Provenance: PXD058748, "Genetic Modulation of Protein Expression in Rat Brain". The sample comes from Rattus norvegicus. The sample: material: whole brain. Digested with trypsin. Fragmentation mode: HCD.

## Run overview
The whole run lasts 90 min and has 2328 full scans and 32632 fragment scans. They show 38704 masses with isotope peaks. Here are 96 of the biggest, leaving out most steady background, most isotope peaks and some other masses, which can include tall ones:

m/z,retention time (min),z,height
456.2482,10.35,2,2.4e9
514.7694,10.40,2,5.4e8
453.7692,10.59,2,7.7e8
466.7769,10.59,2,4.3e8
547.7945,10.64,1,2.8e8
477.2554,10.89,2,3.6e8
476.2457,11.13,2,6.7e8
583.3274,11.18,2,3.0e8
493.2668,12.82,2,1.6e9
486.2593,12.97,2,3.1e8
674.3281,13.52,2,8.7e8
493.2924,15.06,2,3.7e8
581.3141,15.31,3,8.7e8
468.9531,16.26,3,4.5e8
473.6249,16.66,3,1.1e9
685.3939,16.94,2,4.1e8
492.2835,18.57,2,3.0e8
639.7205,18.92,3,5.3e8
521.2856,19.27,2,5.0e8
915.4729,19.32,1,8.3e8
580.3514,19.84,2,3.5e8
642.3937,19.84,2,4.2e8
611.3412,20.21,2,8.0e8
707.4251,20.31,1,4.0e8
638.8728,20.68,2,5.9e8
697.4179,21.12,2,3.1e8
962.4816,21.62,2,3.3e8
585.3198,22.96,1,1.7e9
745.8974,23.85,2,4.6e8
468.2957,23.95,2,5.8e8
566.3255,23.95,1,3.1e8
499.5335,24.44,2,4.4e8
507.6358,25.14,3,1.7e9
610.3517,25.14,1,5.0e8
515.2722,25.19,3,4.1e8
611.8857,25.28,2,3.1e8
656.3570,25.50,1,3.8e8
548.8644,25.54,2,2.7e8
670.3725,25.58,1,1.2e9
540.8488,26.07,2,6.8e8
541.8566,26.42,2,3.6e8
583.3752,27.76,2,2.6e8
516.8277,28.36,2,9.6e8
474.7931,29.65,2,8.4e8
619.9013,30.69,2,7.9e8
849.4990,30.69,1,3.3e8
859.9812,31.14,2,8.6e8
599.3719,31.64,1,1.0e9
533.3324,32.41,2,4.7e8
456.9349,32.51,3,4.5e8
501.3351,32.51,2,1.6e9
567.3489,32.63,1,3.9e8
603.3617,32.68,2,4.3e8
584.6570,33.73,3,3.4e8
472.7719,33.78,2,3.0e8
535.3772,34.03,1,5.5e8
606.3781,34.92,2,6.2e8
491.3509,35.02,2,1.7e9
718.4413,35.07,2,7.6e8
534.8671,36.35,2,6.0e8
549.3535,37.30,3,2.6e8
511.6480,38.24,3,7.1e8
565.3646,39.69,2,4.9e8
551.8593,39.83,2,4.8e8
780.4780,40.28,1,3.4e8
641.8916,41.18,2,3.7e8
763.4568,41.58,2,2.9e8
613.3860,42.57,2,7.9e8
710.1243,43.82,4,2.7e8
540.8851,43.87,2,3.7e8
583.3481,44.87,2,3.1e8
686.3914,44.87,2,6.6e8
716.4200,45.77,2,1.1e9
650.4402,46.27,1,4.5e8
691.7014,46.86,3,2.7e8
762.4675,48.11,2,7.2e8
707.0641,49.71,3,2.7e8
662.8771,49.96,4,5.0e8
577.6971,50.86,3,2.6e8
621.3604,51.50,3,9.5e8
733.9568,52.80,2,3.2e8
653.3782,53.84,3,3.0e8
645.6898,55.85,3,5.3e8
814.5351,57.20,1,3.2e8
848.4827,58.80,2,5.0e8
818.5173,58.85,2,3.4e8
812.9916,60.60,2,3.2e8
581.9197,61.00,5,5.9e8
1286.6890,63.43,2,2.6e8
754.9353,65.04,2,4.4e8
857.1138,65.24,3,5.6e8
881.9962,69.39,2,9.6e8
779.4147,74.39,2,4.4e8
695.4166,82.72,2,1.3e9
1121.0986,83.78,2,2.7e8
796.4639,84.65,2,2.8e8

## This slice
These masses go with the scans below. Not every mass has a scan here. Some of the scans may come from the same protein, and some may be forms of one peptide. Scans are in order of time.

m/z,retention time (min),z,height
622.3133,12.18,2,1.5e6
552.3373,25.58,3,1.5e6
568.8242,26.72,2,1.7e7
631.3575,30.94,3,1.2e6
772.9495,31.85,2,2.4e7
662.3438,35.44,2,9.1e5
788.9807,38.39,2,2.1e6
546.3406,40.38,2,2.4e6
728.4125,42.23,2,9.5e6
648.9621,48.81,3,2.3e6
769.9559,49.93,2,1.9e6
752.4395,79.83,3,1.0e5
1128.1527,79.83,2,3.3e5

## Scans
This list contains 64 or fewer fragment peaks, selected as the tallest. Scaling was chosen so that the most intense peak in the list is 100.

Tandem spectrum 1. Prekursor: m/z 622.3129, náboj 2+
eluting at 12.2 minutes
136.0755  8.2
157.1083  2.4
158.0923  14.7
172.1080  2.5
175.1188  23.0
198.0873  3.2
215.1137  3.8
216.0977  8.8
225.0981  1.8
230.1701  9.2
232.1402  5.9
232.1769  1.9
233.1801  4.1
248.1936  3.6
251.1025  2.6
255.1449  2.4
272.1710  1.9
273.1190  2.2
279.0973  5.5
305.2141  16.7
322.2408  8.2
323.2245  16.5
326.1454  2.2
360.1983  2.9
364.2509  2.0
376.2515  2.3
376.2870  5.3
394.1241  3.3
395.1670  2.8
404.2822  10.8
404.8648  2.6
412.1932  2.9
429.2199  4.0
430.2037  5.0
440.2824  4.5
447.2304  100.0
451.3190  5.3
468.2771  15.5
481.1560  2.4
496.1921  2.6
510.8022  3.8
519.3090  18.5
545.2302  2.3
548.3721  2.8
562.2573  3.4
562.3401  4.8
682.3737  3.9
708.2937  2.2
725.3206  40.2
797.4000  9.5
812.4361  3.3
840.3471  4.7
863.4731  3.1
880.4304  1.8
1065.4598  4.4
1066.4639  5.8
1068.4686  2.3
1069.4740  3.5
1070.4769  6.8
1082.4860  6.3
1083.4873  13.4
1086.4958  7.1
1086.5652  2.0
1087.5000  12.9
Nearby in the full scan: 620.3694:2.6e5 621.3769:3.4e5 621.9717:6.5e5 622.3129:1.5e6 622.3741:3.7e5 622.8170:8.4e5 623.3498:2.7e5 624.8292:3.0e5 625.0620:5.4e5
Match: [TMTpro]-VDYDSQGR (confidence 99%)
Protein: Teneurin transmembrane protein 3 (Tenm3, A0ABK0M886)
Peak labels:
Imm-Y: 136.0755
y1-H2O: 157.1083
y1-NH3: 158.0923
y1: 175.1188
int SQ-H2O: 198.0873
y2-NH3: 215.1137
int SQ: 216.0977
y2: 232.1402
int DY-CO: 251.1025
y5-NH3²⁺: 273.1190
int DY: 279.0973
intact tag: 305.2141
y3: 360.1983
a1: 376.2870
int DYD: 394.1241
b1: 404.2822
y4-H2O: 429.2199
y4-NH3: 430.2037
y4: 447.2304
int DYDS: 481.1560
b2: 519.3090
y5-NH3: 545.2302
y5: 562.2573
b3: 682.3737
y6-NH3: 708.2937
y6: 725.3206
b4: 797.4000
y7: 840.3471

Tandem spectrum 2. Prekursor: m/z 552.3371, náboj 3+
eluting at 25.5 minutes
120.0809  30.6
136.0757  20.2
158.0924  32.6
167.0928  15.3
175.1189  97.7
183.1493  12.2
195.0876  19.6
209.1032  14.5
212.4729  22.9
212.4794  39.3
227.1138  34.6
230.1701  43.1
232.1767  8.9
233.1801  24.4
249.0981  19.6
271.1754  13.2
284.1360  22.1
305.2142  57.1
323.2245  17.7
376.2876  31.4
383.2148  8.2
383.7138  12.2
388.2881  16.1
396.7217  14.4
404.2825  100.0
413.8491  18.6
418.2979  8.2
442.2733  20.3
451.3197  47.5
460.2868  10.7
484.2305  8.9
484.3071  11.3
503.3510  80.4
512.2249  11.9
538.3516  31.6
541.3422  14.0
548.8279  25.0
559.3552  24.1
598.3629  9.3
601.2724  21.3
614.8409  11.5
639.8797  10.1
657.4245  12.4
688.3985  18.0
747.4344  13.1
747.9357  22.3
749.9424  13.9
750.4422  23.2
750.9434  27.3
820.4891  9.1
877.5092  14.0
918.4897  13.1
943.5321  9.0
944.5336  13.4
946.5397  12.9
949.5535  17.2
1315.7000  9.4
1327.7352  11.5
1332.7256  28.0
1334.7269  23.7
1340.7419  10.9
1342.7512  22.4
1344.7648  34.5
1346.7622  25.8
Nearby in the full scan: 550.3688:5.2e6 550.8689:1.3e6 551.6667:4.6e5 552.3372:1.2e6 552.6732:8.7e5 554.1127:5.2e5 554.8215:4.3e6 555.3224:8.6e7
Match: [TMTpro]-K[TMTpro]TEEVTALR (confidence 99%)
Protein: Kinesin-like protein KIF21A (Kif21a, D3ZCG2)
Peak labels:
y1-NH3: 158.0924
y1: 175.1189
y2-NH3: 271.1754
intact tag: 305.2142
y4-H2O: 442.2733
y4: 460.2868
b3²⁺: 484.3071
y5-H2O: 541.3422
b4²⁺: 548.8279
y5: 559.3552
b5²⁺: 598.3629
b6-H2O²⁺: 639.8797
y6: 688.3985
y8: 918.4897

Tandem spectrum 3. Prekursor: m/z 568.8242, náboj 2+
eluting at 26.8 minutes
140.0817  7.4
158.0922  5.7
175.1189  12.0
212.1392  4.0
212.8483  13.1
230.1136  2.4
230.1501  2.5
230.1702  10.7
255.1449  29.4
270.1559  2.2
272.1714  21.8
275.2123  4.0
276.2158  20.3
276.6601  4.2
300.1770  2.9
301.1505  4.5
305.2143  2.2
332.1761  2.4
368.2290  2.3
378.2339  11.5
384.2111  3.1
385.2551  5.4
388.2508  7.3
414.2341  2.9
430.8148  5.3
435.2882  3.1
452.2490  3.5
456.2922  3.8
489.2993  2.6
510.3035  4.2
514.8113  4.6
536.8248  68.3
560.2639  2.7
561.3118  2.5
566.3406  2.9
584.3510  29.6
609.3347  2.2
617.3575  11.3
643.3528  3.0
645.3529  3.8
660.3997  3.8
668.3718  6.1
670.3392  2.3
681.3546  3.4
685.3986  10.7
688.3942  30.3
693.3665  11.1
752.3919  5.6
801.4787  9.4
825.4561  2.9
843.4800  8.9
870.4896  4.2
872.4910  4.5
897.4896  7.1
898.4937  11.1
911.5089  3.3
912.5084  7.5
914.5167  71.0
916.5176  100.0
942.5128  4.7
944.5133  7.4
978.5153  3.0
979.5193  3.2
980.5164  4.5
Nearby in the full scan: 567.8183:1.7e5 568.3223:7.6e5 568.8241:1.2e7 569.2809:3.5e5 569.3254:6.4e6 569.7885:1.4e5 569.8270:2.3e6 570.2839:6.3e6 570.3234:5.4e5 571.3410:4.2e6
Match: [TMTpro]-M[Oxidation]TQALPR (confidence 99%)
Protein: Synapsin-1 (Syn1, P09951)
Peak labels:
y1-NH3: 158.0922
y1: 175.1189
y2-NH3: 255.1449
y2: 272.1714
int TQA: 301.1505
intact tag: 305.2143
y3-NH3: 368.2290
y3: 385.2551
int TQAL: 414.2341
b1: 452.2490
y4: 456.2922
b2-CH4SO: 489.2993
p-CH4SO²⁺: 536.8248
y5: 584.3510
b3-CH4SO: 617.3575
y6-NH3: 668.3718
b3: 681.3546
y6: 685.3986
b4-CH4SO: 688.3942
b4: 752.3919
b5-CH4SO: 801.4787
b6-H2O: 944.5133

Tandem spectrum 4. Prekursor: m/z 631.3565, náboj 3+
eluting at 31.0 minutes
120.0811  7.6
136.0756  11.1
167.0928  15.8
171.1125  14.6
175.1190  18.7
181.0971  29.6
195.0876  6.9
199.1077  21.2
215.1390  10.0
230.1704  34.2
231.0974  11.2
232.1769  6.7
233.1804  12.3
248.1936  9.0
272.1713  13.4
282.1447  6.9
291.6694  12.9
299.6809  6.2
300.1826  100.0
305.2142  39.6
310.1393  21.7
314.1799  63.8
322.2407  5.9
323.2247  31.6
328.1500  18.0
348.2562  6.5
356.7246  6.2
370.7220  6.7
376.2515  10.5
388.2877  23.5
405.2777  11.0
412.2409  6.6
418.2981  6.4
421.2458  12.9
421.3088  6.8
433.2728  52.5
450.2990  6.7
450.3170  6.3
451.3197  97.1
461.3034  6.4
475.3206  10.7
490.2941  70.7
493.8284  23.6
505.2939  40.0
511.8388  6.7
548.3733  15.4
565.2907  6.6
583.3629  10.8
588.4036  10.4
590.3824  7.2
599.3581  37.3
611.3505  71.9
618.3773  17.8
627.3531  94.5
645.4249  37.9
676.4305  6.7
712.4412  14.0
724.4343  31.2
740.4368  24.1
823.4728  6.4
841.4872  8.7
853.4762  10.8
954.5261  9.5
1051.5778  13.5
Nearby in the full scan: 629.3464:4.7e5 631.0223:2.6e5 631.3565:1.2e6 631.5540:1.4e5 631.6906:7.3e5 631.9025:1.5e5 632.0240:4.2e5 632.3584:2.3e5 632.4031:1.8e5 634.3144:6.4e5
Match: [TMTpro]-QGHITPTELC[Carbamidomethyl]K[TMTpro] (confidence 99%)
Protein: Glutamyl-tRNA(Gln) amidotransferase subunit A, mitochondrial (Qrsl1, Q5FWT5)
Peak labels:
int GH-CO: 167.0928
int TP-CO: 171.1125
int TP-H2O: 181.0971
int GH: 195.0876
int TP: 199.1077
int IT: 215.1390
int TE: 231.0974
intact tag: 305.2142
int PTE-H2O: 310.1393
b3²⁺: 314.1799
int PTE: 328.1500
b4²⁺: 370.7220
a1: 405.2777
b5-H2O²⁺: 412.2409
b5²⁺: 421.2458
b1: 433.2728
y1: 451.3197
b2: 490.2941
a3: 599.3581
y2: 611.3505
b3: 627.3531
a4: 712.4412
y3: 724.4343
b4: 740.4368
b5-H2O: 823.4728
b5: 841.4872
y4: 853.4762
y5: 954.5261
y6: 1051.5778

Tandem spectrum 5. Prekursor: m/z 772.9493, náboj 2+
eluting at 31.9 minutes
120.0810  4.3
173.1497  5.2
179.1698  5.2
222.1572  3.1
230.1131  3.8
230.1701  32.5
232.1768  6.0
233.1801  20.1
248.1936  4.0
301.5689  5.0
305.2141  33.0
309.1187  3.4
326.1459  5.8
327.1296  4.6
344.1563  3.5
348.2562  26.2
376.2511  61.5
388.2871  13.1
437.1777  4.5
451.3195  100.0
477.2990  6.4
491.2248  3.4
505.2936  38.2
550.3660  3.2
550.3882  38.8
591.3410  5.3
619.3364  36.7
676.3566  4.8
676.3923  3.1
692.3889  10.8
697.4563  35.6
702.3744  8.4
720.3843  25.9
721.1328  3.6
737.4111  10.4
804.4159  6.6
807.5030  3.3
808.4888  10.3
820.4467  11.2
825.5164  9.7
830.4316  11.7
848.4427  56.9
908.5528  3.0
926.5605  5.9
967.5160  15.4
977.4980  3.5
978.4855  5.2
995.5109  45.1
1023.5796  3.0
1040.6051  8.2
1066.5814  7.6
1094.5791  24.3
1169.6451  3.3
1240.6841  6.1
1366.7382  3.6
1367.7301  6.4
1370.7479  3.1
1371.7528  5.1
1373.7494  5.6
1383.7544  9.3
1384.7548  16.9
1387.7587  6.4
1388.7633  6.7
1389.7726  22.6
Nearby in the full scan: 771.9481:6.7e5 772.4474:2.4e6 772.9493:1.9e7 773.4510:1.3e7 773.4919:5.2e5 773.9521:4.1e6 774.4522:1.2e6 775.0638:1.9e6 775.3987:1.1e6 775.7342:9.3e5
Match: [TMTpro]-AENTQFVK[TMTpro] (confidence 99%)
Protein: Heme oxygenase 2 (Hmox2, P23711) (or a close relative)
Peak labels:
Imm-F: 120.0810
int TQ: 230.1131
intact tag: 305.2141
int NTQ-H2O: 326.1459
int NTQ: 344.1563
a1: 348.2562
b1: 376.2511
y1: 451.3195
a2: 477.2990
int NTQF: 491.2248
b2: 505.2936
y2: 550.3882
a3: 591.3410
b3: 619.3364
a4: 692.3889
y3: 697.4563
b4-H2O: 702.3744
b4: 720.3843
y4-H2O: 807.5030
y4-NH3: 808.4888
a5: 820.4467
y4: 825.5164
b5-H2O: 830.4316
b5: 848.4427
y5-H2O: 908.5528
y5: 926.5605
a6: 967.5160
b6-H2O: 977.4980
b6-NH3: 978.4855
b6: 995.5109
y6-NH3: 1023.5796
y6: 1040.6051
a7: 1066.5814
b7: 1094.5791
y7: 1169.6451

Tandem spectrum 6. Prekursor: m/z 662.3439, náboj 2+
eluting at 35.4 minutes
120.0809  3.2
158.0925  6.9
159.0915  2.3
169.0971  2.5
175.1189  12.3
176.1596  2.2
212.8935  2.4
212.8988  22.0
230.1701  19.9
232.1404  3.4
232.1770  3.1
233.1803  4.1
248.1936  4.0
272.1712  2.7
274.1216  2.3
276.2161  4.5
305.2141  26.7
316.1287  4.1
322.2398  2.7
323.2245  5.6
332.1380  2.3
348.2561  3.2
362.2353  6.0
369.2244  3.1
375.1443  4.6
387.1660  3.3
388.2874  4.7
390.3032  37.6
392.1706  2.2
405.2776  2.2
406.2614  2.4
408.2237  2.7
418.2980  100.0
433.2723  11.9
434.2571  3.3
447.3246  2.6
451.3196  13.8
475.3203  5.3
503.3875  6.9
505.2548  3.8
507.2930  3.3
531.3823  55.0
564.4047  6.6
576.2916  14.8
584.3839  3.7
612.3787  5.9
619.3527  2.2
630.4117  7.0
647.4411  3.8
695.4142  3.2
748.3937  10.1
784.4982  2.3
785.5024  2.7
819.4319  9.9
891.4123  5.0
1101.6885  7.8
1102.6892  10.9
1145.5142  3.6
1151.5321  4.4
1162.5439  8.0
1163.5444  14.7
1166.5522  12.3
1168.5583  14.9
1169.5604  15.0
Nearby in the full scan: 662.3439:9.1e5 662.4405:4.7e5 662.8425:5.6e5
Match: [TMTpro]-QWEALC[Carbamidomethyl]GR (confidence 99%)
Protein: Nischarin (Nisch, Q4G017)
Peak labels:
y1-NH3: 158.0925
Imm-W: 159.0915
y1: 175.1189
y2: 232.1404
intact tag: 305.2141
y3-NH3: 375.1443
y3: 392.1706
a1: 405.2776
b1: 433.2723
y4: 505.2548
y5: 576.2916
b2: 619.3527
b3: 748.3937
b4: 819.4319
y7: 891.4123

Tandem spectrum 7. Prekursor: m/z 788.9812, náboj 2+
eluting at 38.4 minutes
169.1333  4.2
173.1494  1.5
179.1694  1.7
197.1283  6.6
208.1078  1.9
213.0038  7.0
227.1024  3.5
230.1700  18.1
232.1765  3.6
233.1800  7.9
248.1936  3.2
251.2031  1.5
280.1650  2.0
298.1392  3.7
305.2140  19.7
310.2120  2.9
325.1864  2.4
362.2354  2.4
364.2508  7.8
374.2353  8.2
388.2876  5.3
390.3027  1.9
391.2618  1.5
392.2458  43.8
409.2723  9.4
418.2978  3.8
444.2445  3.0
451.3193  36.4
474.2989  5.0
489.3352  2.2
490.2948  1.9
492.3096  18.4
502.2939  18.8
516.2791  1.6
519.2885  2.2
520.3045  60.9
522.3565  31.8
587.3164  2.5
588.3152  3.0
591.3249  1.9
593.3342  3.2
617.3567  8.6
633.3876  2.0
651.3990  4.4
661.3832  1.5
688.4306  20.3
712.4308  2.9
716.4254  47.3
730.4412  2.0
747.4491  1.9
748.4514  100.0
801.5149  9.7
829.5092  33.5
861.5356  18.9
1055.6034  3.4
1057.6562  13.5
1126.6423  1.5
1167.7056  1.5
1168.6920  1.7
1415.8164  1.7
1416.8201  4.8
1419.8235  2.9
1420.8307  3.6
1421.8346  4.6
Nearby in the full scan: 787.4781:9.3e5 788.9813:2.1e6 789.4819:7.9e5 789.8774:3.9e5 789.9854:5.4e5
Match: [TMTpro]-SQPVLPEAK[TMTpro] (confidence 99%)
Protein: Chromodomain helicase DNA binding protein 2 (Chd2, A0A0G2KA92)
Peak labels:
int PV-CO: 169.1333
int PV: 197.1283
int PE: 227.1024
int PEA: 298.1392
intact tag: 305.2140
int PVL: 310.2120
int QPV: 325.1864
a1: 364.2508
b1: 392.2458
y1: 451.3193
a2: 492.3096
b2-H2O: 502.2939
b2: 520.3045
y2: 522.3565
b3: 617.3567
y3-H2O: 633.3876
y3: 651.3990
a4: 688.4306
b4: 716.4254
y4-H2O: 730.4412
y4: 748.4514
a5: 801.5149
b5: 829.5092
y5: 861.5356
b7: 1055.6034
y7: 1057.6562
b8: 1126.6423
y8-H2O: 1167.7056
y8-NH3: 1168.6920

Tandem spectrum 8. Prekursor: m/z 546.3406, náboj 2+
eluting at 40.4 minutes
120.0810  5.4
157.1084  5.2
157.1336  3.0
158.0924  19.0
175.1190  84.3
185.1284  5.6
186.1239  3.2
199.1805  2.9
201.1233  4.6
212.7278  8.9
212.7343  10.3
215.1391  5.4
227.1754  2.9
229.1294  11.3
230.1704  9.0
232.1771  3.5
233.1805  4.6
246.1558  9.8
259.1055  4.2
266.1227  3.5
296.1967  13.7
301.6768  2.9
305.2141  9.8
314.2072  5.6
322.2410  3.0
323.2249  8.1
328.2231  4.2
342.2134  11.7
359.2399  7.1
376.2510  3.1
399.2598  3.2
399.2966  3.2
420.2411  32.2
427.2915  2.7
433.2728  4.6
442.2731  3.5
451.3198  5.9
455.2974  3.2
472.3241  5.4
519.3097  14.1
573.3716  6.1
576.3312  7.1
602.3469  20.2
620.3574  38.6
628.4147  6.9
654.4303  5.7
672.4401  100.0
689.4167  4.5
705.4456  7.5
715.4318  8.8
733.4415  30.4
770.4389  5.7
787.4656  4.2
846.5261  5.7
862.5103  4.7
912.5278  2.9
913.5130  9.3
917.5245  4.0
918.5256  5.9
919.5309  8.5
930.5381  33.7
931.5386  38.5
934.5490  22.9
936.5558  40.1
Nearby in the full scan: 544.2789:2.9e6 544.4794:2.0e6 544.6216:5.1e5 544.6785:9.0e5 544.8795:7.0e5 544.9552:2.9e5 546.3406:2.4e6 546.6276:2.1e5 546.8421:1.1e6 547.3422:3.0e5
Match: [TMTpro]-DVTLLAR (confidence 90%)
Protein: Glutamyl aminopeptidase (Enpep, P50123) (or a close relative)
Peak labels:
y1-H2O: 157.1084
int LA-CO: 157.1336
y1-NH3: 158.0924
y1: 175.1190
int LA: 185.1284
int LL-CO: 199.1805
int VT: 201.1233
int TL: 215.1391
int LL: 227.1754
y2-NH3: 229.1294
y2: 246.1558
int VTL-H2O: 296.1967
intact tag: 305.2141
int VTL: 314.2072
int TLL: 328.2231
y3-NH3: 342.2134
y3: 359.2399
int TLLA: 399.2598
b1: 420.2411
int VTLL: 427.2915
y4-NH3: 455.2974
y4: 472.3241
b2: 519.3097
y5: 573.3716
b3-H2O: 602.3469
b3: 620.3574
y6-H2O: 654.4303
y6: 672.4401
a4: 705.4456
b4-H2O: 715.4318
b4: 733.4415
b5: 846.5261

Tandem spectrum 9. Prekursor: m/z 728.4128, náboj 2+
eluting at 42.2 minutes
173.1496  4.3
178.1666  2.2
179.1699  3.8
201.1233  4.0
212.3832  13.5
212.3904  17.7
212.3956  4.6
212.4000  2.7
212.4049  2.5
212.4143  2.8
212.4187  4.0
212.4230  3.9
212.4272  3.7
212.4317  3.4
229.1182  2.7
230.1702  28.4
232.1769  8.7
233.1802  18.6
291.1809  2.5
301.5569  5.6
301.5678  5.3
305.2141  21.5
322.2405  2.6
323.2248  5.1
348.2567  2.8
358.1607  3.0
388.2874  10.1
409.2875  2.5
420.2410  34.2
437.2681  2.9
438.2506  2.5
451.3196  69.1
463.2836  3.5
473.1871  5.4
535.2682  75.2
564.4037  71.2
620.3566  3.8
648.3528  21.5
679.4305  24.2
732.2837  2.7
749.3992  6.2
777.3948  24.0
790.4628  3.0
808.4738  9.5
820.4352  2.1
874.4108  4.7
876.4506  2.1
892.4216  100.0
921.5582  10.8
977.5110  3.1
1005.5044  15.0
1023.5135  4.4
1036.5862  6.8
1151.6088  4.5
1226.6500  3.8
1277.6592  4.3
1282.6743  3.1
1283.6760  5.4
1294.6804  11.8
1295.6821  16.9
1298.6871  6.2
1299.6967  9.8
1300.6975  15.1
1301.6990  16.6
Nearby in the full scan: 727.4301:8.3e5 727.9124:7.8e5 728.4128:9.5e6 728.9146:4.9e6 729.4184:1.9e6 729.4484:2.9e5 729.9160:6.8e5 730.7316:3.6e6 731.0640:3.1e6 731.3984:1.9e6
Match: [TMTpro]-DDLEDIK[TMTpro] (confidence 99%)
Protein: Nuclear pore complex protein Nup54 (Nup54, P70582)
Peak labels:
int DL-CO: 201.1233
int DL: 229.1182
intact tag: 305.2141
int DLE: 358.1607
b1: 420.2410
y1: 451.3196
int DLED: 473.1871
b2: 535.2682
y2: 564.4037
a3: 620.3566
b3: 648.3528
y3: 679.4305
a4: 749.3992
b4: 777.3948
y4-H2O: 790.4628
y4: 808.4738
b5-H2O: 874.4108
b5: 892.4216
y5: 921.5582
a6: 977.5110
b6: 1005.5044
y6: 1036.5862

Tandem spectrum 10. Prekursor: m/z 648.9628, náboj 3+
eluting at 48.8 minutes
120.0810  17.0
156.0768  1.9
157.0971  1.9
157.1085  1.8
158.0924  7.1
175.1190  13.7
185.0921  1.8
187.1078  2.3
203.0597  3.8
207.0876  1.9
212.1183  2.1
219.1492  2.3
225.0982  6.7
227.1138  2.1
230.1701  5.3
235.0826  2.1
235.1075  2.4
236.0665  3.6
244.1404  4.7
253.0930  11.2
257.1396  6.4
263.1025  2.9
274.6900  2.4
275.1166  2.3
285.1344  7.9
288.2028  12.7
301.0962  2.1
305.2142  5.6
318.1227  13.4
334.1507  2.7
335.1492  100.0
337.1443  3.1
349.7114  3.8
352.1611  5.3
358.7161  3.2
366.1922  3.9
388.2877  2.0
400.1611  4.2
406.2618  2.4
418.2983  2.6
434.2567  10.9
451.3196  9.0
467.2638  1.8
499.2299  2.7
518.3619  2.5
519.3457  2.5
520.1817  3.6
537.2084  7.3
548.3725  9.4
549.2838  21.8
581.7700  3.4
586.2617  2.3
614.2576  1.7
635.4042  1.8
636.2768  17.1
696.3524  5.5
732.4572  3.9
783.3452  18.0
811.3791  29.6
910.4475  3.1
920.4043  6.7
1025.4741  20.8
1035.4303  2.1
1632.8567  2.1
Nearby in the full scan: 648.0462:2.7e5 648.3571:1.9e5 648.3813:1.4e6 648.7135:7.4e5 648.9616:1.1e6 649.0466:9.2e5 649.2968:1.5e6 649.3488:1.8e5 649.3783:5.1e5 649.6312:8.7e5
Match: [TMTpro]-EDFDVDHFVSDC[Carbamidomethyl]R (confidence 99%)
Protein: Conserved oligomeric Golgi complex subunit 2 (Cog2, A6KJ08)
Peak labels:
Imm-F: 120.0810
y1-H2O: 157.1085
y1-NH3: 158.0924
y1: 175.1190
int VS: 187.1078
int DH-CO: 225.0982
int DF-CO: 235.1075
int DH: 253.0930
int HF-CO: 257.1396
int DF: 263.1025
int HF: 285.1344
intact tag: 305.2142
y2-NH3: 318.1227
y2: 335.1492
int VDH: 352.1611
int DHF: 400.1611
a1: 406.2618
b1: 434.2567
int VDHF: 499.2299
y4-NH3: 520.1817
y4: 537.2084
b2: 549.2838
b7²⁺: 581.7700
y5: 636.2768
b3: 696.3524
y6: 783.3452
b4: 811.3791
b5: 910.4475
y7: 920.4043
b6: 1025.4741
y8: 1035.4303

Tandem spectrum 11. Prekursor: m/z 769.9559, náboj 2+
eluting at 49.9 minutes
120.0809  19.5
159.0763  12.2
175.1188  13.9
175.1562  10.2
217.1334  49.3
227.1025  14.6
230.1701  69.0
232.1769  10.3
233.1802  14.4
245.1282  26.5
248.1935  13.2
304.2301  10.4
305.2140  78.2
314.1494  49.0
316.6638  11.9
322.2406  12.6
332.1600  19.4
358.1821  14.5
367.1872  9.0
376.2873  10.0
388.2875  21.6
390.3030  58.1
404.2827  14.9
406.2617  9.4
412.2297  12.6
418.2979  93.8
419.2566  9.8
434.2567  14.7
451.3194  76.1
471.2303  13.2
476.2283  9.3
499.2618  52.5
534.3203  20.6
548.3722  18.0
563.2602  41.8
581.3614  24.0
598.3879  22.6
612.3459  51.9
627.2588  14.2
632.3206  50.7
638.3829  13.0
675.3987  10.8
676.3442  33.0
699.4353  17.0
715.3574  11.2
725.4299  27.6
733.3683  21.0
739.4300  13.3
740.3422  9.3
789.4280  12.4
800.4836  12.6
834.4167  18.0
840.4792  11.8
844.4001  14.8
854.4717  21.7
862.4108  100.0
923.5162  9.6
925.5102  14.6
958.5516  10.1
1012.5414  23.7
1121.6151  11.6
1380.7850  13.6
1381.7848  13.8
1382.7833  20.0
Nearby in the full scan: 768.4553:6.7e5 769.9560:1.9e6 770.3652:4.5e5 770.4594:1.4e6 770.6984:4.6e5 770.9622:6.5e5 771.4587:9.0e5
Match: [TMTpro]-LYGTTTFK[TMTpro] (confidence 99%)
Protein: Exocyst complex component (Exoc6b, A0ABK0M2U2)
Peak labels:
Imm-F: 120.0809
intact tag: 305.2140
a1: 390.3030
b1: 418.2979
y1: 451.3194
b2: 581.3614
y2: 598.3879
b3: 638.3829
y3: 699.4353
b4: 739.4300
y4: 800.4836
b5: 840.4792
b6-H2O: 923.5162
y6: 958.5516
y7: 1121.6151

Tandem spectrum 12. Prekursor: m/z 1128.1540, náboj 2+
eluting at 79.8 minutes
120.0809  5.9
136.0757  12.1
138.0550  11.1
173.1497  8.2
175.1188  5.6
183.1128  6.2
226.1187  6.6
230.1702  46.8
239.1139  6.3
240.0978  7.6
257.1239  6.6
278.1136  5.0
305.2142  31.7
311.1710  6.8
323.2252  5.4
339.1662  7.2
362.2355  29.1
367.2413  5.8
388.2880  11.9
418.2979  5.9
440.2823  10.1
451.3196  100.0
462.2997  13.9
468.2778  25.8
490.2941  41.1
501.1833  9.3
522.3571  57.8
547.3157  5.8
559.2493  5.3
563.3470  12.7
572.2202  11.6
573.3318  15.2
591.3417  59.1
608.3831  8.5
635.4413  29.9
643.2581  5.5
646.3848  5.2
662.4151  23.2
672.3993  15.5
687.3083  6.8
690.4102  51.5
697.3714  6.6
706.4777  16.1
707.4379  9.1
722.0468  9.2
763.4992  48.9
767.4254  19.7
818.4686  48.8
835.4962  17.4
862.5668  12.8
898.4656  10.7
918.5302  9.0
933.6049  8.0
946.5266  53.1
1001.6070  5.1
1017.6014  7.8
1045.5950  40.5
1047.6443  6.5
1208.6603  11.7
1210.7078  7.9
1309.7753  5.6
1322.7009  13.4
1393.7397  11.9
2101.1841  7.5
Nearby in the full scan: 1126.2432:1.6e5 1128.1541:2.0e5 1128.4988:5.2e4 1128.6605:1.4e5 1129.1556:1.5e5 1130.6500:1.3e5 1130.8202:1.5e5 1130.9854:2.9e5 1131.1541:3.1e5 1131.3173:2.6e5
Match: [TMTpro]-GQTVQQVYNAVGALAK[TMTpro] (confidence 99%)
Protein: Uncharacterized protein (Myh1, F1LRV9)
Peak labels:
Imm-Y: 136.0757
int QQ: 257.1239
int YN: 278.1136
intact tag: 305.2142
b1: 362.2355
y1: 451.3196
a2: 462.2997
b2: 490.2941
y2: 522.3571
a3: 563.3470
b3-H2O: 573.3318
b3: 591.3417
y3: 635.4413
a4: 662.4151
b4-H2O: 672.3993
b4: 690.4102
y4: 706.4777
y5: 763.4992
b5: 818.4686
y6: 862.5668
a6: 918.5302
y7: 933.6049
b6: 946.5266
a7: 1017.6014
b7: 1045.5950
y8: 1047.6443
b8: 1208.6603
y9: 1210.7078
y10: 1309.7753
b9: 1322.7009
b10: 1393.7397

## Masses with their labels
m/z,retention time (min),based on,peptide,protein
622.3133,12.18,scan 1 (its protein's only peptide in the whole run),[TMTpro]-VDYDSQGR,Tenm3 (rests on one peptide)
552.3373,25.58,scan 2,[TMTpro]-K[TMTpro]TEEVTALR,Kif21a
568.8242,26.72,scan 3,[TMTpro]-M[Oxidation]TQALPR,Syn1
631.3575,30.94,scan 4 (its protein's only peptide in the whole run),[TMTpro]-QGHITPTELC[Carbamidomethyl]K[TMTpro],Qrsl1 (rests on one peptide)
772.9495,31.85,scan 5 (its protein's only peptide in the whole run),[TMTpro]-AENTQFVK[TMTpro],Hmox2 (or a close relative) (rests on one peptide)
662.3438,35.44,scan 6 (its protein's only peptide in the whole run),[TMTpro]-QWEALC[Carbamidomethyl]GR,Nisch (rests on one peptide)
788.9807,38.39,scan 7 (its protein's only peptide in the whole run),[TMTpro]-SQPVLPEAK[TMTpro],Chd2 (rests on one peptide)
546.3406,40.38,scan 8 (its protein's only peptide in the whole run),[TMTpro]-DVTLLAR,Enpep (or a close relative) (rests on one peptide)
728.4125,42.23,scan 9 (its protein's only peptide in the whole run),[TMTpro]-DDLEDIK[TMTpro],Nup54 (rests on one peptide)
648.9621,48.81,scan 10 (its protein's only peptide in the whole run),[TMTpro]-EDFDVDHFVSDC[Carbamidomethyl]R,Cog2 (rests on one peptide)
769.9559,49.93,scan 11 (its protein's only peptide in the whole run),[TMTpro]-LYGTTTFK[TMTpro],Exoc6b (rests on one peptide)
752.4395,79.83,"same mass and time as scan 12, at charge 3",[TMTpro]-GQTVQQVYNAVGALAK[TMTpro],Myh1
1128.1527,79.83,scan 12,[TMTpro]-GQTVQQVYNAVGALAK[TMTpro],Myh1